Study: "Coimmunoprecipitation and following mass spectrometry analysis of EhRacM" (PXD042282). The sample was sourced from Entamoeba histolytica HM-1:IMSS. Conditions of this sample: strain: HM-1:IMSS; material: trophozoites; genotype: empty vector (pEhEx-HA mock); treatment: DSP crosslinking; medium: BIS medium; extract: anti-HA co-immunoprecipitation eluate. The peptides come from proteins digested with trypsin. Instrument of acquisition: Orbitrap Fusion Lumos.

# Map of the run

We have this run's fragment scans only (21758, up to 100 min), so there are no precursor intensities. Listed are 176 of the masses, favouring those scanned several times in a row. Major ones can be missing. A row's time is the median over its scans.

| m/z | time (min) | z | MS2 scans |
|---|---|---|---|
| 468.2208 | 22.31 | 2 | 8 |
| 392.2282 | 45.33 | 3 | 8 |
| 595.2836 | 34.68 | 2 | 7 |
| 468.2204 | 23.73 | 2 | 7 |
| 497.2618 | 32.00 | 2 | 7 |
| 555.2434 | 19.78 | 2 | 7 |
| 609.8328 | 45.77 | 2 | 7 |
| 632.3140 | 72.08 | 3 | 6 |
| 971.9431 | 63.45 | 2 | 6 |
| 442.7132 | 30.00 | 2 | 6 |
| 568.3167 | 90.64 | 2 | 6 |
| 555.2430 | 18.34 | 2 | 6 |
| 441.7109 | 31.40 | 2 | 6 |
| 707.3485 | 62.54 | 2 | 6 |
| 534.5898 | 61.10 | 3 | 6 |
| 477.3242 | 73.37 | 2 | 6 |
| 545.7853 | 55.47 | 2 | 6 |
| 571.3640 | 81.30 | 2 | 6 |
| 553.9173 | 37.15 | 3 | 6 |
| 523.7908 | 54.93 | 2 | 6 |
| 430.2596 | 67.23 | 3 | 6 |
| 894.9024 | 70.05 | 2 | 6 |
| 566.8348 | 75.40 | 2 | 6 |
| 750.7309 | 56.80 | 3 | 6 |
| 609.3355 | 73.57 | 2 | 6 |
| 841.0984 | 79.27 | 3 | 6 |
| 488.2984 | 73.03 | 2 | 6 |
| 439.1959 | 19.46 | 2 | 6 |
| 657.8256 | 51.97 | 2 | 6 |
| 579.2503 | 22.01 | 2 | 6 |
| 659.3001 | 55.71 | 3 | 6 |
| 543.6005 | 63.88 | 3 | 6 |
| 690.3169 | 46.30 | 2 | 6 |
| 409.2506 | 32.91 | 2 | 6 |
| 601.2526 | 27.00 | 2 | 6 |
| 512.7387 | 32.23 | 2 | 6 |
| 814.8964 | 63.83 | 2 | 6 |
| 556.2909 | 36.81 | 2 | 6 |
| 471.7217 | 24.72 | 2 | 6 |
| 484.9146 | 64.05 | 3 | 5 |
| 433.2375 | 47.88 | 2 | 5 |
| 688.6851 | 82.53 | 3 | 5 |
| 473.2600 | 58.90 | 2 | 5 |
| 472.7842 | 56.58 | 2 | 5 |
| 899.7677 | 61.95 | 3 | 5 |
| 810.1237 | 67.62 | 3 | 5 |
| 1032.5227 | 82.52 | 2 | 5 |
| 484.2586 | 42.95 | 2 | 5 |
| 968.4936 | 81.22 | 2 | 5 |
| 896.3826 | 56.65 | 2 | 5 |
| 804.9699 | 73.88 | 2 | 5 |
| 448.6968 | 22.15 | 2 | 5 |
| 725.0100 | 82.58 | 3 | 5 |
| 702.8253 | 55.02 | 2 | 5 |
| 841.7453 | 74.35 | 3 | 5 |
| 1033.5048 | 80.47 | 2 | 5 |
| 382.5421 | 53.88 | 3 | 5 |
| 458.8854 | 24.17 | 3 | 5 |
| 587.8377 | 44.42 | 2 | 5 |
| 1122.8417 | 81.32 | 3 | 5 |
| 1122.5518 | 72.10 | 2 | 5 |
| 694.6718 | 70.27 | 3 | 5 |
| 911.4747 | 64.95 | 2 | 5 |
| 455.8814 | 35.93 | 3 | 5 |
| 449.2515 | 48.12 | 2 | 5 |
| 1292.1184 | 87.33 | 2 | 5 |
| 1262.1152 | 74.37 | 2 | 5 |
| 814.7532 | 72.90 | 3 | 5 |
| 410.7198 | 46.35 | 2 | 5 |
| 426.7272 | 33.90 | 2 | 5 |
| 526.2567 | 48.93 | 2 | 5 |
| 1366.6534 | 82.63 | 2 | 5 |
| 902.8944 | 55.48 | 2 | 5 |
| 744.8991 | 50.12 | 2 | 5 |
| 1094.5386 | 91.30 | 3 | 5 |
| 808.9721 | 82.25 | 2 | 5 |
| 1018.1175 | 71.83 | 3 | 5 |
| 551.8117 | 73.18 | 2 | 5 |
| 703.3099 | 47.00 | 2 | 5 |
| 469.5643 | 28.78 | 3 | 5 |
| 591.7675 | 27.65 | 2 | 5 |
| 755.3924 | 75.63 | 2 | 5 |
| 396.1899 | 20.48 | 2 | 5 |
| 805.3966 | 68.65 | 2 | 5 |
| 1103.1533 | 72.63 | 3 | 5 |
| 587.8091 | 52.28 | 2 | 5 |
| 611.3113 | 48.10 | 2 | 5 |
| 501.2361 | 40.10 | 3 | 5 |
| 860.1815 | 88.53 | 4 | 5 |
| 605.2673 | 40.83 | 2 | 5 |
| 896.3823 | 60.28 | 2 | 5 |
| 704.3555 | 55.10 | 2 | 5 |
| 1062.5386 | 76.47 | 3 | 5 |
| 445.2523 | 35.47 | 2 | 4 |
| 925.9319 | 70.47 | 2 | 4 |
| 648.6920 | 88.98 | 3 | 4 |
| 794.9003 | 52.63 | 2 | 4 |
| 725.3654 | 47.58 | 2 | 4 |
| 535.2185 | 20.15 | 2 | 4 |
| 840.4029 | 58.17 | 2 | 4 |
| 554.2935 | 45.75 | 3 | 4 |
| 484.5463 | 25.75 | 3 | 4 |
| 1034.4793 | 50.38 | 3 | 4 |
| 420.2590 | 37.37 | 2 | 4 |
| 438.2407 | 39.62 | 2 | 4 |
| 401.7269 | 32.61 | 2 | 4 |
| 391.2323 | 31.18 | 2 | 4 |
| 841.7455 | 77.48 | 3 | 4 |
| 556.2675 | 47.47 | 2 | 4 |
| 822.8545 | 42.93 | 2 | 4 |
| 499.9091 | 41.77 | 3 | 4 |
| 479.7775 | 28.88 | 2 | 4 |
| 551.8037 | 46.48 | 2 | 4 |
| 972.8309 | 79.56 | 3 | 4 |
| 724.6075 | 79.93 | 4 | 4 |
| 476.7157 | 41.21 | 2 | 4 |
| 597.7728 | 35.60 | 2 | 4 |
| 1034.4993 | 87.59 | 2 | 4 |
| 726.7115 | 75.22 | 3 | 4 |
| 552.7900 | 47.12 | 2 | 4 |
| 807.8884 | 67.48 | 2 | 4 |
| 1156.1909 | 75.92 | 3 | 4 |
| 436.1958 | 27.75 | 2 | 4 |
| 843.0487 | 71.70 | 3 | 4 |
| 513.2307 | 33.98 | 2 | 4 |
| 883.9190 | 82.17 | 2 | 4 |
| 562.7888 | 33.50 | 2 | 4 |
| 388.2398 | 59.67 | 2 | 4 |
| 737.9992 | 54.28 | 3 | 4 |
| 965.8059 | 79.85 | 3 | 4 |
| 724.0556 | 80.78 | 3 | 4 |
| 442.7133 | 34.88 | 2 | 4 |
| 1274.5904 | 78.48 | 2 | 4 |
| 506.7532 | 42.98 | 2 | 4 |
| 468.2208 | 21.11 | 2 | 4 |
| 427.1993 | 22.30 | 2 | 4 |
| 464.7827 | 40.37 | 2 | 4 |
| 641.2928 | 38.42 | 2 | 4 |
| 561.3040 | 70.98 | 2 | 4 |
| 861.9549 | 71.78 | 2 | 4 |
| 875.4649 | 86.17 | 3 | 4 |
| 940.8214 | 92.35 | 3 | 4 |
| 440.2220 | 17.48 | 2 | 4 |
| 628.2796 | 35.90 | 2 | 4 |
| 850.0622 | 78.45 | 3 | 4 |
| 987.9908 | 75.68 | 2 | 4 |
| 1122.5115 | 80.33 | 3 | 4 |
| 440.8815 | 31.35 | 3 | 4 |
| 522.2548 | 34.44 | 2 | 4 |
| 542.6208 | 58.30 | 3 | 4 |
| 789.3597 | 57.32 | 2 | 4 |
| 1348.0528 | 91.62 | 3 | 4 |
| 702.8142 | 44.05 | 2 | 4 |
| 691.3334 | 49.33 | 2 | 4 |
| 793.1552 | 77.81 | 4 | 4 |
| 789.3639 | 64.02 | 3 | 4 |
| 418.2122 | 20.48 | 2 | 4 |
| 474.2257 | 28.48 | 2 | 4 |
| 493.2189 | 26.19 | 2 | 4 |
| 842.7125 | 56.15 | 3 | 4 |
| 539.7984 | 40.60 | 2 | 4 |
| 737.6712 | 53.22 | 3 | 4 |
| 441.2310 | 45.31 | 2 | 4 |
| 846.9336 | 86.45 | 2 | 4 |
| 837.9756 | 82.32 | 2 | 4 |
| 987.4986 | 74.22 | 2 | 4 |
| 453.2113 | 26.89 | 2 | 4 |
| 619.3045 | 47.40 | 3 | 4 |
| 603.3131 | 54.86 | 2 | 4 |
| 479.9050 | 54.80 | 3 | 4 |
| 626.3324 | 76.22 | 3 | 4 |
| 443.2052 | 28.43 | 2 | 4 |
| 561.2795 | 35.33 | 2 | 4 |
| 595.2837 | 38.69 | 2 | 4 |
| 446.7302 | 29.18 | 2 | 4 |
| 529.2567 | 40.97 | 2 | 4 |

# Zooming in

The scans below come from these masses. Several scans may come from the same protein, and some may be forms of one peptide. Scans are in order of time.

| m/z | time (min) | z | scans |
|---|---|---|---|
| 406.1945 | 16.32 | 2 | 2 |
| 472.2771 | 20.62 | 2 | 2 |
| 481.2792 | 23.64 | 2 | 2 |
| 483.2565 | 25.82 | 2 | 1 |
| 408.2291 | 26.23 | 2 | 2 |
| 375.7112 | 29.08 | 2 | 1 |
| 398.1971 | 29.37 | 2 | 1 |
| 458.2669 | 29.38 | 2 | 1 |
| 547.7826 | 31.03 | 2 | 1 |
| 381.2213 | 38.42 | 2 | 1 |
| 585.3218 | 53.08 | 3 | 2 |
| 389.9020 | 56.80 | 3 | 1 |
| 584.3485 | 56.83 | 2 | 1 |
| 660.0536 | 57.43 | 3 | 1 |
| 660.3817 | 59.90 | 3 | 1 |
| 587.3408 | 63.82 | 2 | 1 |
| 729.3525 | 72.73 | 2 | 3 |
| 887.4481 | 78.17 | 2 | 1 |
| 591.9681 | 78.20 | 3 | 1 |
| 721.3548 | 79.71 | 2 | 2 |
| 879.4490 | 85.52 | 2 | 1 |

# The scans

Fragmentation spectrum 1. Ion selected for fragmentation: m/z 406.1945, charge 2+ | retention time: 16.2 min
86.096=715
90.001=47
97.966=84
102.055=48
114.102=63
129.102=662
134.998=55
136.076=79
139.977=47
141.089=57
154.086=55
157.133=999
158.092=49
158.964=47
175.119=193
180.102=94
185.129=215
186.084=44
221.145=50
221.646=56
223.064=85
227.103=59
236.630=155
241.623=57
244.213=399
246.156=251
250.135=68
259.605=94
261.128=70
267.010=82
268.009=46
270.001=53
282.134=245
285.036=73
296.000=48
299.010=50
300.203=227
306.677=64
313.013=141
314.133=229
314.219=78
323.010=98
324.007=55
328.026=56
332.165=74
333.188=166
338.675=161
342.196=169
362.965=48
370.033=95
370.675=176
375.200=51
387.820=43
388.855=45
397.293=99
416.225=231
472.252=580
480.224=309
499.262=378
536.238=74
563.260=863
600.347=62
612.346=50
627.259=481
Likeliest peptide: ALM(+15.99)M(+15.99)SAR (99%)
Interpreted peaks:
157.133 a2
563.260 y5-CH4SO
86.096 imm. L/I
627.259 y5
480.224 y4
246.156 y2
282.134 y5-CH4SO++
416.225 y4-CH4SO
314.133 y5++
185.129 b2
175.119 y1
370.675 y6++
333.188 y3
338.675 y6-CH4SO++
332.165 b3
158.092 y1-NH3

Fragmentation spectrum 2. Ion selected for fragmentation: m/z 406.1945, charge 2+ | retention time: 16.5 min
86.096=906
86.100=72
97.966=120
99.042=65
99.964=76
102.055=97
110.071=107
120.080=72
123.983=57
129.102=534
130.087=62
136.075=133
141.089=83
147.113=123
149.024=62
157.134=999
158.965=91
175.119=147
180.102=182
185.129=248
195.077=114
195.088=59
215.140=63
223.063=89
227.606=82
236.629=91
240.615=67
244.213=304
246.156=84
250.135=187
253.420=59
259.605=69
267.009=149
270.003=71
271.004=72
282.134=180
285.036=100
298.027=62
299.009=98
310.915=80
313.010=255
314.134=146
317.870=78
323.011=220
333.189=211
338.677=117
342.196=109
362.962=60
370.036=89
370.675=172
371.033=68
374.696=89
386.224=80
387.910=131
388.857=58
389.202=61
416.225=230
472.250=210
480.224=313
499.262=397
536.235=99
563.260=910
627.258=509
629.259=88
The same precursor as scan 1 and at about the same time. The peaks in common include scan 1's b2, y1, y2, y3, y4, y5, y5++ and y6++.
Likeliest peptide: ALM(+15.99)M(+15.99)SAR (99%)
Interpreted peaks:
157.134 a2
563.260 y5-CH4SO
86.096 imm. L/I
627.258 y5
480.224 y4
185.129 b2
416.225 y4-CH4SO
333.189 y3
282.134 y5-CH4SO++
370.675 y6++
175.119 y1
314.134 y5++
338.677 y6-CH4SO++
246.156 y2
240.615 y4++

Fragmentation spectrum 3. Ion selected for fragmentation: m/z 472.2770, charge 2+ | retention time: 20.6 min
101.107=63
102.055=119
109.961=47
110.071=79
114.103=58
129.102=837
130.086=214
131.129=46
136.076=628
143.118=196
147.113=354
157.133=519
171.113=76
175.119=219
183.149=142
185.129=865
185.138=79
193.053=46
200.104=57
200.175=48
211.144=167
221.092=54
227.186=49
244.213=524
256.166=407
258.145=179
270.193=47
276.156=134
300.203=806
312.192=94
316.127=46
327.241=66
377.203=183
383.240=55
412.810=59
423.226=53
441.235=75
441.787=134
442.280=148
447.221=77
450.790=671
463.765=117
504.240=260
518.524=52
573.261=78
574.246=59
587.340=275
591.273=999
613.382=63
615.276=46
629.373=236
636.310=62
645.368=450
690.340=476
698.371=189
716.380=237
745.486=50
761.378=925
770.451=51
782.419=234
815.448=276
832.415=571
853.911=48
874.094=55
Likeliest peptide: KVEPITEK (99%)
Interpreted peaks:
129.102 y1-H2O
147.113 y1
815.448 y7
587.340 y5
716.380 y6
130.086 y1-NH3
698.371 y6-H2O
377.203 y3
258.145 y2-H2O
211.144 b2-NH3
276.156 y2
102.055 imm. E
463.765 prec-NH3++
101.107 a1
200.175 a2

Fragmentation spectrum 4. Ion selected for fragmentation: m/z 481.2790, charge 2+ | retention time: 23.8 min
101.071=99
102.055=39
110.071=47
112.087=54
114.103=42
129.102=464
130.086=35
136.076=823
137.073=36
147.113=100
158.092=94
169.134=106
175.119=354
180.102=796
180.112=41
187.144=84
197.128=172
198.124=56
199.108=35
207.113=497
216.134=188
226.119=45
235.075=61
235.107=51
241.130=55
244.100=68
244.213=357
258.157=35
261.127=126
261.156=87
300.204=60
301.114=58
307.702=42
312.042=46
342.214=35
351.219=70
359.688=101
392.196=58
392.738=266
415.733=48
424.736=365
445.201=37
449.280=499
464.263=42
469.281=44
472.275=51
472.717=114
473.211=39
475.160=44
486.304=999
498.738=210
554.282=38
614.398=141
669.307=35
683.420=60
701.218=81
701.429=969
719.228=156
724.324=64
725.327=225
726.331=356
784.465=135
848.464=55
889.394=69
Likeliest peptide: LM(+15.99)SKPTLR (99%)
Interpreted peaks:
486.304 y4
701.429 y6
449.280 prec-CH4SO++
424.736 y7++
175.119 y1
392.738 y7-CH4SO++
197.128 b2-CH4SO
614.398 y5
784.465 y7-CH4SO
261.127 b2
158.092 y1-NH3
351.219 y6++
683.420 y6-H2O
848.464 y7
112.087 imm. R-NH3
472.275 prec-H2O++
415.733 y7-H2O++
469.281 y4-NH3
307.702 y5++
342.214 y6-H2O++

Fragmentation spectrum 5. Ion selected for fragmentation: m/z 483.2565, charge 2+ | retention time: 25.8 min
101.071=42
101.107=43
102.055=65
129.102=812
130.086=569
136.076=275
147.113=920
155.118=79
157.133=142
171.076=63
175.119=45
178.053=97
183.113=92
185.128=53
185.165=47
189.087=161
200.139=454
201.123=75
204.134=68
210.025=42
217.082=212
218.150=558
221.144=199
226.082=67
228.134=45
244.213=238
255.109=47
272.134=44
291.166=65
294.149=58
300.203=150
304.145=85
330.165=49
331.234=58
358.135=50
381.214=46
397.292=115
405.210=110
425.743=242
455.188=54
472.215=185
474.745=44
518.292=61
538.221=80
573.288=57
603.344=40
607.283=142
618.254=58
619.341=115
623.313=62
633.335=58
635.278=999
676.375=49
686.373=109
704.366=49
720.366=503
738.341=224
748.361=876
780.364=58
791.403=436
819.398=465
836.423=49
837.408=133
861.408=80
Likeliest peptide: DREAYLAK (99%)
Interpreted peaks:
635.278 b5
147.113 y1
748.361 b6
129.102 y1-H2O
130.086 y1-NH3
218.150 y2
720.366 a6
819.398 b7
200.139 y2-H2O
791.403 a7
136.076 imm. Y
425.743 y7++
472.215 b4
157.133 internal-LA-CO
607.283 a5
201.123 y2-NH3
102.055 imm. E
331.234 y3
618.254 b5-NH3
455.188 b4-NH3
185.128 internal-LA
255.109 b2-NH3
272.134 b2
474.745 prec-NH3++
101.107 imm. K

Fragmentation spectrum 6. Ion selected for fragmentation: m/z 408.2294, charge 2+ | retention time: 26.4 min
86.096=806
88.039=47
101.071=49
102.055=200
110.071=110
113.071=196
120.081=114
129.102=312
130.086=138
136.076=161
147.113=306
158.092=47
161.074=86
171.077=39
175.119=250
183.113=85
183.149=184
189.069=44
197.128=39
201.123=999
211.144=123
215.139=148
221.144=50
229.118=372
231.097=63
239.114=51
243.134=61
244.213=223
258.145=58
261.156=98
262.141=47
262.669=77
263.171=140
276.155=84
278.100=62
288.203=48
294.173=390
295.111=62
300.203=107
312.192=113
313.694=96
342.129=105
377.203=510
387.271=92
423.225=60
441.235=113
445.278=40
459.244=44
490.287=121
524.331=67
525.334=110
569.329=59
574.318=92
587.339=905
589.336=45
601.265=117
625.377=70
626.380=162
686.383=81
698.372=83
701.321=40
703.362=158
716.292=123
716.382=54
Compared with scan 3, this peptide measures about 128.10 Da lighter. Shared peaks include scan 3's y1, y2, y3, y5 and y6.
Likeliest peptide: VEPITEK (99%)
Interpreted peaks:
201.123 a2
587.339 y5
86.096 imm. L/I
377.203 y3
294.173 y5++
229.118 b2
129.102 y1-H2O
147.113 y1
102.055 imm. E
183.149 internal-PI-CO
215.139 internal-IT
130.086 y1-NH3
211.144 internal-PI
490.287 y4
441.235 internal-EPIT
312.192 internal-PIT
276.155 y2
698.372 y6-H2O
231.097 internal-TE
569.329 y5-H2O
258.145 y2-H2O
716.382 y6
197.128 internal-IT-H2O

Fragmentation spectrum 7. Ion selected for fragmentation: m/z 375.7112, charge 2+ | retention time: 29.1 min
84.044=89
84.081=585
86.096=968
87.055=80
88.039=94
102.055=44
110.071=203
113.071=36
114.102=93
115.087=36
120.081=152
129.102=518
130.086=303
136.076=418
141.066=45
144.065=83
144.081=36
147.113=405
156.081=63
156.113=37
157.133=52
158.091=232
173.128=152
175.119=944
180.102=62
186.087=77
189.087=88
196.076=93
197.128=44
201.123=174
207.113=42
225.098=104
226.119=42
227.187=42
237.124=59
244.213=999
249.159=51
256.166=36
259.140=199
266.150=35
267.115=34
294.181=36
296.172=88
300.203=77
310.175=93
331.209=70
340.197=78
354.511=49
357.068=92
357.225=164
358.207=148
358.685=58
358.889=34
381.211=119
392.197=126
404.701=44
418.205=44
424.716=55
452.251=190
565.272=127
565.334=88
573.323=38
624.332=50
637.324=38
Likeliest peptide: NAIAAYK (98%)
Interpreted peaks:
86.096 imm. L/I
84.081 imm. K-NH3
129.102 y1-H2O
136.076 imm. Y
147.113 y1
130.086 y1-NH3
158.091 a2
452.251 y4
381.211 y3
310.175 y2
565.334 y5
87.055 a1
186.087 b2
256.166 internal-AIA

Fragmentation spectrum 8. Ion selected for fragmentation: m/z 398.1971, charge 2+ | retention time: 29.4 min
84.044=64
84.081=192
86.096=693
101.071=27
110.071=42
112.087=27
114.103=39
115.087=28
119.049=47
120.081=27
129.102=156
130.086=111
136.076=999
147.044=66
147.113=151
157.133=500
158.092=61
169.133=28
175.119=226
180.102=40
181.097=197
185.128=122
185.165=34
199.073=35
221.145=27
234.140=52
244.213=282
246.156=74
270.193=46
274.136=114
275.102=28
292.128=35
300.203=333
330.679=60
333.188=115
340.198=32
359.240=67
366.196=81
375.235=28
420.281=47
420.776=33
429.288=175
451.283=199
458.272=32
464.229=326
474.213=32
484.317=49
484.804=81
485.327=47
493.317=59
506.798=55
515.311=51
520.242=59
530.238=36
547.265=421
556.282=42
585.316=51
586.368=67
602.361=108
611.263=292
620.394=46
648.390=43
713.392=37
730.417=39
Relative to scan 1, this peptide measures about 15.99 Da lighter. The peaks in common include that scan's b2, y1, y2 and y3. Shifted by that mass: scan 1's y4 to 464.229, y5 to 611.263.
Likeliest peptide: ALM(+15.99)MSAR (98%)
Interpreted peaks:
86.096 imm. L/I
157.133 a2
547.265 y5-CH4SO
464.229 y4
611.263 y5
175.119 y1
185.128 b2
333.188 y3
366.196 prec-CH4SO++
246.156 y2
158.092 y1-NH3
112.087 imm. R-NH3

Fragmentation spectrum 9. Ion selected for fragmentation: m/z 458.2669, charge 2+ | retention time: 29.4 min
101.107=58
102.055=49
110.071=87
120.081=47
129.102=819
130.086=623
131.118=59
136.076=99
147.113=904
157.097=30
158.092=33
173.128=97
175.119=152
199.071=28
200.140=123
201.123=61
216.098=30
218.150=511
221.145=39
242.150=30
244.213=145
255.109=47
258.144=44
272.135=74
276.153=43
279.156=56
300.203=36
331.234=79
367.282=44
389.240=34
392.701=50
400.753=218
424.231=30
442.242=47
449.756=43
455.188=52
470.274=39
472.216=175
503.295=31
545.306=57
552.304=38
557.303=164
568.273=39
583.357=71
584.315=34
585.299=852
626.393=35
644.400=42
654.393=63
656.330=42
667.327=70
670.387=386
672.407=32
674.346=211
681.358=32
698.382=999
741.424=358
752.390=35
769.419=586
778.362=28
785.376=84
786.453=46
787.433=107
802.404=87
Likeliest peptide: DREALLAK (99%)
Interpreted peaks:
698.382 b6
147.113 y1
585.299 b5
129.102 y1-H2O
130.086 y1-NH3
769.419 b7
218.150 y2
670.387 a6
741.424 a7
400.753 y7++
472.216 b4
557.303 a5
200.140 y2-H2O
331.234 y3
272.135 b2
201.123 y2-NH3
101.107 imm. K
455.188 b4-NH3
102.055 imm. E
255.109 b2-NH3
449.756 prec-NH3++
644.400 y6
568.273 b5-NH3
470.274 internal-REAL
752.390 b7-NH3
626.393 y6-H2O
681.358 b6-NH3

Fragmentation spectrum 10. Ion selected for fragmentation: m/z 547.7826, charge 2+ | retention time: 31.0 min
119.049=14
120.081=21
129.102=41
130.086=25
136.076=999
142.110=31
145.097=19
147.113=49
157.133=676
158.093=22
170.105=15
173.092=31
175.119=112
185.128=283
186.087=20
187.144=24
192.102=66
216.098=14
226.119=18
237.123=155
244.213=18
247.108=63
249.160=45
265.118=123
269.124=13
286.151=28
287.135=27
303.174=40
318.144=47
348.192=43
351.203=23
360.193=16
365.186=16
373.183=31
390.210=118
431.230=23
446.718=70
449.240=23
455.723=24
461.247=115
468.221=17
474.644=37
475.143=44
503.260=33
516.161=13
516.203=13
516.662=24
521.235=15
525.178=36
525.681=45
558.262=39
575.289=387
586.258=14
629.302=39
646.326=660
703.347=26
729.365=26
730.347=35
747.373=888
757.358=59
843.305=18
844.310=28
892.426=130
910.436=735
Likeliest peptide: ALYTANASQR (99%)
Interpreted peaks:
136.076 imm. Y
747.373 y7
910.436 y8
157.133 a2
646.326 y6
575.289 y5
185.128 b2
237.123 internal-YT-CO
892.426 y8-H2O
265.118 internal-YT
390.210 y3
461.247 y4
175.119 y1
446.718 y8-H2O++
247.108 internal-YT-H2O
348.192 b3
303.174 y2
629.302 y6-NH3
558.262 y5-NH3
730.347 y7-NH3
503.260 y9-H2O++
373.183 y3-NH3
173.092 internal-TA
286.151 y2-NH3
287.135 internal-TAN
729.365 y7-H2O
455.723 y8++
449.240 b4
431.230 b4-H2O
158.093 y1-NH3
186.087 internal-AN
145.097 internal-TA-CO
365.186 y7-H2O++
216.098 internal-SQ
269.124 internal-TAN-H2O

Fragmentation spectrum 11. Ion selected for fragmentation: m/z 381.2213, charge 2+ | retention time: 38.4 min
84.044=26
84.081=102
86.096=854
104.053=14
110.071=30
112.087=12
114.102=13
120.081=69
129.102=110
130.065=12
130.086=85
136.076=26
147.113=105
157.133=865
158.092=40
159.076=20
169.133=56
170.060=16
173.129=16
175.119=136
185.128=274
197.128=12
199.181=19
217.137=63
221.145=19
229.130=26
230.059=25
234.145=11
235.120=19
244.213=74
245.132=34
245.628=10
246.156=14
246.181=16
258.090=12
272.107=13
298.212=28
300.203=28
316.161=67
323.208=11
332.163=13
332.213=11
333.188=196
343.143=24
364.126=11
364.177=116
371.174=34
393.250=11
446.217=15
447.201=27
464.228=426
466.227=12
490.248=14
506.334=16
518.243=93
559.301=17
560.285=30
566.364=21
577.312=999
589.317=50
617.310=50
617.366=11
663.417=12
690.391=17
Likeliest peptide: AILMSAR (99%)
Interpreted peaks:
577.312 y5
157.133 a2
86.096 imm. L/I
464.228 y4
185.128 b2
333.188 y3
175.119 y1
316.161 y3-NH3
217.137 internal-LM-CO
158.092 y1-NH3
245.132 internal-LM
560.285 y5-NH3
298.212 b3
447.201 y4-NH3
229.130 y2-NH3
159.076 internal-SA
690.391 y6
559.301 y5-H2O
446.217 y4-H2O
246.156 y2
104.053 imm. M
332.163 internal-LMS
112.087 imm. R-NH3

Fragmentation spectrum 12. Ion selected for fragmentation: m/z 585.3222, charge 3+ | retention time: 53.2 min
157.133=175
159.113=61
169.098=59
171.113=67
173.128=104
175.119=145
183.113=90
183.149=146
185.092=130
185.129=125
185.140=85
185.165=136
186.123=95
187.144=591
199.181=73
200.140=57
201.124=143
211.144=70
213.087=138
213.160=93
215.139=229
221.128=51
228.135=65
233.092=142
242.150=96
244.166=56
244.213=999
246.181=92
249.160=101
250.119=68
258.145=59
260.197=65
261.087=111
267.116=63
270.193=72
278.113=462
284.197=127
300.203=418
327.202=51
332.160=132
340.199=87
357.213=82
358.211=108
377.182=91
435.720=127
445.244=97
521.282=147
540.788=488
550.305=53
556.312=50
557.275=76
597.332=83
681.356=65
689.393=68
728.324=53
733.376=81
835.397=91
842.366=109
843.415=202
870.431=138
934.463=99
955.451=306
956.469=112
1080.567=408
Likeliest peptide: YNVIAIPIHKDDEVK (99%)
Interpreted peaks:
540.788 y9++
278.113 b2
1080.567 y9
870.431 y7
435.720 y7++
284.197 internal-VIA
261.087 b2-NH3
246.181 y2
377.182 b3
597.332 y10++
357.213 y3-H2O
733.376 y6
250.119 a2
689.393 y12++
327.202 internal-NVI

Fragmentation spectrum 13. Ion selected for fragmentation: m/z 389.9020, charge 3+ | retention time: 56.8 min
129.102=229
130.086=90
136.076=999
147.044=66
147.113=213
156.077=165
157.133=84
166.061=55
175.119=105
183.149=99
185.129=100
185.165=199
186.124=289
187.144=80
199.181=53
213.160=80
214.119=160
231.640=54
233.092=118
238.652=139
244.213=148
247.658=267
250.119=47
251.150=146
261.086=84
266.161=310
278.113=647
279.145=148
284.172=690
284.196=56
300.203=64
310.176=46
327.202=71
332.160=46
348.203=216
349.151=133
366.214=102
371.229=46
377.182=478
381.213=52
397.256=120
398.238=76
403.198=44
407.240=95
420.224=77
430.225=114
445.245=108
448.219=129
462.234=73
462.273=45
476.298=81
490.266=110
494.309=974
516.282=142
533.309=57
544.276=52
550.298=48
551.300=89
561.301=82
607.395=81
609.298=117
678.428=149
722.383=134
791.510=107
Relative to scan 12, this peptide measures about 586.26 Da lighter. Shared peaks include scan 12's b2 and b3. Shifted by that mass, divided by the ion's charge: scan 12's y6 to 147.113 (y1 here), y7 to 284.172 (y2 here), y9 to 494.309 (y4 here), y9++ to 247.658 (y4++ here).
Likeliest peptide: YNVIAIPIHK (99%)
Interpreted peaks:
136.076 imm. Y
494.309 y4
284.172 y2
278.113 b2
377.182 b3
266.161 y2-H2O
186.124 internal-NV-CO
247.658 y4++
129.102 y1-H2O
348.203 internal-PIH
147.113 y1
185.165 internal-VI-CO
214.119 internal-NV
678.428 y6
251.150 internal-IH
397.256 y3
490.266 b4
791.510 y7
185.129 internal-IA
130.086 y1-NH3
157.133 internal-IA-CO
261.086 b2-NH3
561.301 b5
607.395 y5
476.298 y4-H2O
213.160 internal-VI
398.238 internal-NVIA
327.202 internal-NVI
533.309 a5
284.196 internal-VIA
544.276 b5-NH3
250.119 a2
462.273 a4

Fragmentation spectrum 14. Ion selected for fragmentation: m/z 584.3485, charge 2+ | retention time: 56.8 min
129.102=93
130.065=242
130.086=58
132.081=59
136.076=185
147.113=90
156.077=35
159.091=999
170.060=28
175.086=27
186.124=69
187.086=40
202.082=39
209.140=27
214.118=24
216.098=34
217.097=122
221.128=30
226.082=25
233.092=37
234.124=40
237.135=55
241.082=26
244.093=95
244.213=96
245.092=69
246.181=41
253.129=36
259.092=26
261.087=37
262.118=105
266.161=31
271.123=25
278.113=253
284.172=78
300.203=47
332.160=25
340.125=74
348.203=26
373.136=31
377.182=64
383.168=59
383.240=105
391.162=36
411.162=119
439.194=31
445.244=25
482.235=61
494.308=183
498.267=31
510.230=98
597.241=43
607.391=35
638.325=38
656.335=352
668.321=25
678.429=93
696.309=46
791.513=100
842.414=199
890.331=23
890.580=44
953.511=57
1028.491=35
Same neutral mass as scan 13, in a different charge state and at about the same time. Shared peaks include scan 13's b2, b3, y1, y2, y4, y5, y6 and y7.
Likeliest peptide: YNVIAIPIHK (99%)
Interpreted peaks:
278.113 b2
136.076 imm. Y
494.308 y4
791.513 y7
129.102 y1-H2O
678.429 y6
147.113 y1
284.172 y2
377.182 b3
130.086 y1-NH3
890.580 y8
261.087 b2-NH3
607.391 y5
266.161 y2-H2O
348.203 internal-PIH
Likely also present: FNEESNWWASDHVK, 3+, precursor 583.59. Ions: y2 246.181, b2 262.118, y3 383.240, b3 391.162, y4 498.267, y6 656.335, y7 842.414, y8 1028.491

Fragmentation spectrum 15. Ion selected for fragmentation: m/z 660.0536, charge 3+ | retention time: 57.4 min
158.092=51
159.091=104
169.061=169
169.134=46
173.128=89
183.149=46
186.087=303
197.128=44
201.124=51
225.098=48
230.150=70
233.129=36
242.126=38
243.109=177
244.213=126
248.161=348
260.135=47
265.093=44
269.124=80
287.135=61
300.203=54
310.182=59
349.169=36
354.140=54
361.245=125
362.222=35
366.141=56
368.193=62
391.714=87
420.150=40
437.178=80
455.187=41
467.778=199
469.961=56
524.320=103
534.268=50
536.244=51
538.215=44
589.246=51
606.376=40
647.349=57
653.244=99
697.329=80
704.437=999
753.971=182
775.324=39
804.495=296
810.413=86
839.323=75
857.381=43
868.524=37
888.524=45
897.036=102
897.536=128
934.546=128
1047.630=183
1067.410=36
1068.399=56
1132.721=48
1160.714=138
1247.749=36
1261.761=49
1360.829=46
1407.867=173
Likeliest peptide: ANGQTVPVAIRPSNVIITK (90%)
Interpreted peaks:
704.437 y13++
248.161 y2
186.087 b2
804.495 y15++
753.971 y14++
243.109 b3
1407.867 y13
169.061 b2-NH3
897.536 y17++ M+1
361.245 y3
897.036 y17++
173.128 internal-TV-CO
269.124 internal-GQT-H2O
230.150 y2-H2O
287.135 internal-GQT
354.140 b4-NH3
158.092 a2
201.124 internal-TV
225.098 b3-H2O
169.134 internal-VP-CO
888.524 y17-NH3++
197.128 internal-VP
455.187 b5-NH3
606.376 y11++
868.524 y16++
Likely also present: YPIEHGIVNNWDDM(+15.99)EK, 3+, precursor 659.30. Ions: y4 538.215, y5 653.244, b6 697.329, b7 810.413, y6 839.323, y8 1067.410

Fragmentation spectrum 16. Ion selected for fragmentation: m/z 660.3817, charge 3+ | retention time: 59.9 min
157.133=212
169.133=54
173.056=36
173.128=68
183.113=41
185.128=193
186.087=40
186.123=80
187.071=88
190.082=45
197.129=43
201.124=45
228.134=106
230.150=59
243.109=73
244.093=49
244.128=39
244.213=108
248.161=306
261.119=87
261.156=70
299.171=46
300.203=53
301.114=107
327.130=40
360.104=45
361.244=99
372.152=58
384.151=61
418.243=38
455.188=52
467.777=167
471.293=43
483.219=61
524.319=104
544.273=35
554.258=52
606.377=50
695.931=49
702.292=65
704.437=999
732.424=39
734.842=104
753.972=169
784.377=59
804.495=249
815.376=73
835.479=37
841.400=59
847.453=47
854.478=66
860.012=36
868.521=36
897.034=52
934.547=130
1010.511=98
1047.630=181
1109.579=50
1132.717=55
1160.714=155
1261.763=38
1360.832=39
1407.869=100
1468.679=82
Compared with scan 15, the neutral mass is about 0.98 Da heavier. Recurring here: that scan's y3, y11++, y13, y13++, y14++, y15++, y16++ and y17++. Shifted by that mass: scan 15's b2 to 187.071, b3 to 244.093.
Likeliest peptide: AN(+0.98)GQTVPVAIRPSNVIITK (90%)
Interpreted peaks:
704.437 y13++
248.161 y2
804.495 y15++
157.133 internal-AI-CO
185.128 internal-AI
753.972 y14++
301.114 internal-N(+0.98)GQ
1407.869 y13
361.244 y3
187.071 b2
173.128 internal-TV-CO
230.150 y2-H2O
372.152 b4
169.133 internal-VP-CO
455.188 b5-H2O
897.034 y17++
554.258 b6-H2O
606.377 y11++
695.931 y13-NH3++
244.093 b3
201.124 internal-TV
197.129 internal-VP
183.113 internal-TV-H2O
186.087 internal-GQ
173.056 internal-N(+0.98)G
860.012 y16-NH3++
868.521 y16++

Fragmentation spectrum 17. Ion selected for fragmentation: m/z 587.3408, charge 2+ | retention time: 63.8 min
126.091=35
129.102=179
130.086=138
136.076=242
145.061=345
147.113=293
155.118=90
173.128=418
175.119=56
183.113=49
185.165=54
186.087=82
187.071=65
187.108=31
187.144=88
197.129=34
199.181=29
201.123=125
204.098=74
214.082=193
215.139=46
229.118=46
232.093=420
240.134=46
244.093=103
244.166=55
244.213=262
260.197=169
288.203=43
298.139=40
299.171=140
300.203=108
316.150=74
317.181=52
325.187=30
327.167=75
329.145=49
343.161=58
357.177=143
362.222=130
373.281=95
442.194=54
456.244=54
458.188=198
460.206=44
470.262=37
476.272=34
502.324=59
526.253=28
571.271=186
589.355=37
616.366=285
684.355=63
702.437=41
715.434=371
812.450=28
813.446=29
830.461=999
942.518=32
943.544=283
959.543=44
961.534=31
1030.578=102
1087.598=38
Likeliest peptide: LTQELLSELK (90%)
Interpreted peaks:
147.113 y1
129.102 y1-H2O
260.197 y2
130.086 y1-NH3
187.144 a2
215.139 b2
959.543 y8
702.437 y6
589.355 y5
197.129 b2-H2O
476.272 y4
942.518 y8-NH3
325.187 b3-H2O

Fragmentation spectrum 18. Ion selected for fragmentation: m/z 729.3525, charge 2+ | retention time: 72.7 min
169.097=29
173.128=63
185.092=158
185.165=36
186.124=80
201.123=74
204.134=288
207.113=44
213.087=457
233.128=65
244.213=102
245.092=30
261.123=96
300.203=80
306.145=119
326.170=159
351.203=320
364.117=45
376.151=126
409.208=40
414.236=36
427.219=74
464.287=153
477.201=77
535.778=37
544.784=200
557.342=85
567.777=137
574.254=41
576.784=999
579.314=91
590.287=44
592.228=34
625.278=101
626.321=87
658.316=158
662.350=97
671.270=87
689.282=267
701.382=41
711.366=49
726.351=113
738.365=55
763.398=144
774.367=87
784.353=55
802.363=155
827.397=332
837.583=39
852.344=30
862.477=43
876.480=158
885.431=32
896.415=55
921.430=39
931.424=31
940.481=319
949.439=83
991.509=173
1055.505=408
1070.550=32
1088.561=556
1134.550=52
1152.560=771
Likeliest peptide: AAYPDLTM(+15.99)DIFGK (99%)
Interpreted peaks:
576.784 y10++
1152.560 y10
1088.561 y10-CH4SO
213.087 internal-PD
1055.505 y9
827.397 y7
351.203 y3
940.481 y8
204.134 y2
689.282 internal-PDLTM(+15.99)D
544.784 y10-CH4SO++
991.509 y9-CH4SO
326.170 internal-PDL
658.316 y11++
185.092 internal-PD-CO
876.480 y8-CH4SO
464.287 y4
763.398 y7-CH4SO
567.777 y10-H2O++
376.151 internal-YPD
306.145 b3
726.351 y6
662.350 y6-CH4SO
261.123 internal-YP
579.314 y5
626.321 y11-CH4SO++
186.124 y2-H2O
477.201 internal-DLTM(+15.99)
427.219 internal-PDLT
233.128 internal-YP-CO
1134.550 y10-H2O
364.117 internal-TM(+15.99)D
574.254 internal-PDLTM(+15.99)

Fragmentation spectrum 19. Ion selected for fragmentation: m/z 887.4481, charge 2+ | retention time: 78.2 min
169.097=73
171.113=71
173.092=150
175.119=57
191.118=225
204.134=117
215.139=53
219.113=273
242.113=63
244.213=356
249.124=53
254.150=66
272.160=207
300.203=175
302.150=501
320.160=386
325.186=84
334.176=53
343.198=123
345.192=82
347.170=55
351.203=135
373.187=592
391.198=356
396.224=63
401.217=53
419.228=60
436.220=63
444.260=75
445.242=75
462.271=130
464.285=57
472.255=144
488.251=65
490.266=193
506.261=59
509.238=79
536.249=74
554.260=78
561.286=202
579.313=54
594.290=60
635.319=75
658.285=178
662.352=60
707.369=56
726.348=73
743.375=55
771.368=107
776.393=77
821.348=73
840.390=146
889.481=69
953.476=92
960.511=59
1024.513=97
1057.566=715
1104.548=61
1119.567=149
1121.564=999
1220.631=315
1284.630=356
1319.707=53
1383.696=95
Likeliest peptide: AFTAVYPALNM(+15.99)DIFGK (99%)
Interpreted peaks:
1121.564 y10
1057.566 y10-CH4SO
373.187 b4-H2O
302.150 b3-H2O
320.160 b3
391.198 b4
1284.630 y11
1220.631 y11-CH4SO
219.113 b2
191.118 a2
272.160 internal-TAV
561.286 y10++
490.266 b5
658.285 internal-PALNM(+15.99)D
173.092 internal-TA
840.390 y7
472.255 b5-H2O
351.203 y3
462.271 a5
204.134 y2
1024.513 y9
1383.696 y12
953.476 y8
776.393 y7-CH4SO
445.242 internal-YPAL
635.319 b6-H2O
169.097 internal-PA
726.348 y6
171.113 internal-AV
889.481 y8-CH4SO
254.150 internal-TAV-H2O
396.224 internal-PALN
1104.548 y10-NH3
419.228 internal-FTAV
662.352 y6-CH4SO
960.511 y9-CH4SO
464.285 y4
579.313 y5
249.124 internal-FT
334.176 y3-NH3
1319.707 y12-CH4SO

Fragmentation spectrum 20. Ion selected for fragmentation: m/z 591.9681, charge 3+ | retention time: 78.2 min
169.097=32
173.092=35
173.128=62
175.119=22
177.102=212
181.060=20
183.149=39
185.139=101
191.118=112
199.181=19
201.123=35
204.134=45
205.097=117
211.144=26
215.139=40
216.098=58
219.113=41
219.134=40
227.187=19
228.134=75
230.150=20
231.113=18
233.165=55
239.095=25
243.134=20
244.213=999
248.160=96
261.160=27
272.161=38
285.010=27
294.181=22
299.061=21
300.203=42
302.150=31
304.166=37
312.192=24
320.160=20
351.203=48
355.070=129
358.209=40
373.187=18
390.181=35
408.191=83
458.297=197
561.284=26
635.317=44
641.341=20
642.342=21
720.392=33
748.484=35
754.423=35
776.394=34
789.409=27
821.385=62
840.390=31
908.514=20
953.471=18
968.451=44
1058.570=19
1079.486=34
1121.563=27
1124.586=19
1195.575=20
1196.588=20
The same neutral mass as scan 19, in a different charge state and at about the same time. Recurring here: scan 19's b2, b3, y2, y3, y7, y8, y10 and y10++.
Likeliest peptide: AFTAVYPALNM(+15.99)DIFGK (90%)
Interpreted peaks:
191.118 a2
351.203 y3
204.134 y2
635.317 b6-H2O
219.113 b2
776.394 y7-CH4SO
302.150 b3-H2O
840.390 y7
1121.563 y10
561.284 y10++
1196.588 b11 M+1
320.160 b3
1195.575 b11
953.471 y8
373.187 b4-H2O

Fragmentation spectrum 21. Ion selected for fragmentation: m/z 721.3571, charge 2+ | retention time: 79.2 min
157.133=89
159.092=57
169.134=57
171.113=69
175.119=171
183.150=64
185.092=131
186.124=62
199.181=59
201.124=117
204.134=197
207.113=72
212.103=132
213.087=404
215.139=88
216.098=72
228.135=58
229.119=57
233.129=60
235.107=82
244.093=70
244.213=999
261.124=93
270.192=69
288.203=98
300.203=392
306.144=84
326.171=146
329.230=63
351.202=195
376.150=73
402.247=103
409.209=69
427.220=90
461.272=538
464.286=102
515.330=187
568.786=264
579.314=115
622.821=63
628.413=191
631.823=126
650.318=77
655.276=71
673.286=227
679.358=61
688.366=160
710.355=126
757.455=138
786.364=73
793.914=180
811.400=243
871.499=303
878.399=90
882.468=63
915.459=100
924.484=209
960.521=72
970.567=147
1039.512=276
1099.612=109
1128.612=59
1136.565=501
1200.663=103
Against scan 18, this peptide measures about 15.99 Da lighter. Shared peaks include that scan's b3, y2, y3, y4 and y5. Shifted by that mass: scan 18's y6 to 710.355, y7 to 811.400, y8 to 924.484, y9 to 1039.512, y10 to 1136.565.
Likeliest peptide: AAYPDLTMDIFGK (99%)
Interpreted peaks:
1136.565 y10
1039.512 y9
568.786 y10++
811.400 y7
673.286 internal-PDLTMD
924.484 y8
204.134 y2
351.202 y3
326.171 internal-PDL
710.355 y6
579.314 y5
464.286 y4
427.220 internal-PDLT
306.144 b3
650.318 y11++
376.150 internal-YPD
186.124 y2-H2O

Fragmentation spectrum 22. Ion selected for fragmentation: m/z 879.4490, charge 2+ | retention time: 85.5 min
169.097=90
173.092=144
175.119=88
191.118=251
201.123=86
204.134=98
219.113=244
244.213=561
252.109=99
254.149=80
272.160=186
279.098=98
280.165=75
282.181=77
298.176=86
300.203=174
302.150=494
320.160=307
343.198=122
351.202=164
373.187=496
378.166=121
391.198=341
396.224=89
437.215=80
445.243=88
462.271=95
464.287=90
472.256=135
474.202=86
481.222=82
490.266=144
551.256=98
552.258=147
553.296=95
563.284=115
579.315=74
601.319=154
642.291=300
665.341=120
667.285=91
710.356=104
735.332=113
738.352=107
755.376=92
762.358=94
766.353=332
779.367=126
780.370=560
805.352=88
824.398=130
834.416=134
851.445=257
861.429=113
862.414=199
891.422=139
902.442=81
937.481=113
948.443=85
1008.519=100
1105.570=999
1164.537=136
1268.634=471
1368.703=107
Relative to scan 19, the neutral mass is about 16.00 Da lighter. Shared peaks include scan 19's b2, b3, b4, b5, y2, y3, y4 and y5. Shifted by that mass: that scan's y6 to 710.356, y7 to 824.398, y8 to 937.481, y9 to 1008.519, y10 to 1105.570.
Likeliest peptide: AFTAVYPALNMDIFGK (99%)
Interpreted peaks:
1105.570 y10
373.187 b4-H2O
302.150 b3-H2O
1268.634 y11
391.198 b4
320.160 b3
642.291 internal-PALNMD
191.118 a2
219.113 b2
272.160 internal-TAV
351.202 y3
173.092 internal-TA
490.266 b5
472.256 b5-H2O
824.398 y7
937.481 y8
710.356 y6
1008.519 y9
204.134 y2
462.271 a5
464.287 y4
169.097 internal-PA
396.224 internal-PALN
445.243 internal-YPAL
474.202 internal-LNMD
254.149 internal-TAV-H2O
282.181 internal-PAL
579.315 y5

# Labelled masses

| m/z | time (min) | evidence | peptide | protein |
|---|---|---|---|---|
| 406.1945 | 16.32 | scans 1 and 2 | ALM(+15.99)M(+15.99)SAR | 60S ribosomal protein L26, putative (C4LSU3) |
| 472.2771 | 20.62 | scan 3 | KVEPITEK | 60S ribosomal protein L26, putative (C4LSU3) |
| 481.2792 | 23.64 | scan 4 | LM(+15.99)SKPTLR | 60S ribosomal protein L26, putative (C4LSU3) |
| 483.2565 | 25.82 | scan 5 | DREAYLAK | a variant or close relative of 60S ribosomal protein L26, putative (C4LSU3) |
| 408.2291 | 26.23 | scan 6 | VEPITEK | 60S ribosomal protein L26, putative (C4LSU3) |
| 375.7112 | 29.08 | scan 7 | NAIAAYK | 60S ribosomal protein L26, putative (C4LSU3) |
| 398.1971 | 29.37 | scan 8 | ALM(+15.99)MSAR | 60S ribosomal protein L26, putative (C4LSU3) |
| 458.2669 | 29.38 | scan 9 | DREALLAK | 60S ribosomal protein L26, putative (C4LSU3) |
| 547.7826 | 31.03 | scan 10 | ALYTANASQR | 60S ribosomal protein L26, putative (C4LSU3) |
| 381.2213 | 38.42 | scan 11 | AILMSAR | a variant or close relative of 60S ribosomal protein L26, putative (C4LSU3) |
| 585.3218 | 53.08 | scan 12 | YNVIAIPIHKDDEVK | 60S ribosomal protein L26, putative (C4LSU3) |
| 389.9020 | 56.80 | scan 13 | YNVIAIPIHK | 60S ribosomal protein L26, putative (C4LSU3) |
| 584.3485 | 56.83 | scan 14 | YNVIAIPIHK | 60S ribosomal protein L26, putative (C4LSU3) |
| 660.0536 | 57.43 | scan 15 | ANGQTVPVAIRPSNVIITK | a variant or close relative of 60S ribosomal protein L26, putative (C4LSU3) |
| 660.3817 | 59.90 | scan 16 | AN(+0.98)GQTVPVAIRPSNVIITK | a variant or close relative of 60S ribosomal protein L26, putative (C4LSU3) |
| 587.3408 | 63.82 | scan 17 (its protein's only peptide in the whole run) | LTQELLSELK | Fructokinase, putative (C4M2I2) (rests on one peptide) |
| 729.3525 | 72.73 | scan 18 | AAYPDLTM(+15.99)DIFGK | a variant or close relative of 60S ribosomal protein L26, putative (C4LSU3) |
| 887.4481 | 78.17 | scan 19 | AFTAVYPALNM(+15.99)DIFGK | 60S ribosomal protein L26, putative (C4LSU3) |
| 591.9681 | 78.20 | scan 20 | AFTAVYPALNM(+15.99)DIFGK | 60S ribosomal protein L26, putative (C4LSU3) |
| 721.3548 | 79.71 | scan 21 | AAYPDLTMDIFGK | a variant or close relative of 60S ribosomal protein L26, putative (C4LSU3) |
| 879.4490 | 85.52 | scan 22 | AFTAVYPALNMDIFGK | 60S ribosomal protein L26, putative (C4LSU3) |

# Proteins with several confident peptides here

- Scans 1, 2, 3, 4, 5, 6, 7, 8, 9, 10, 11, 12, 13, 14, 15, 16, 18, 19, 20, 21 and 22: 14 peptides of 60S ribosomal protein L26, putative (EHI_152570, C4LSU3) or of its close relatives.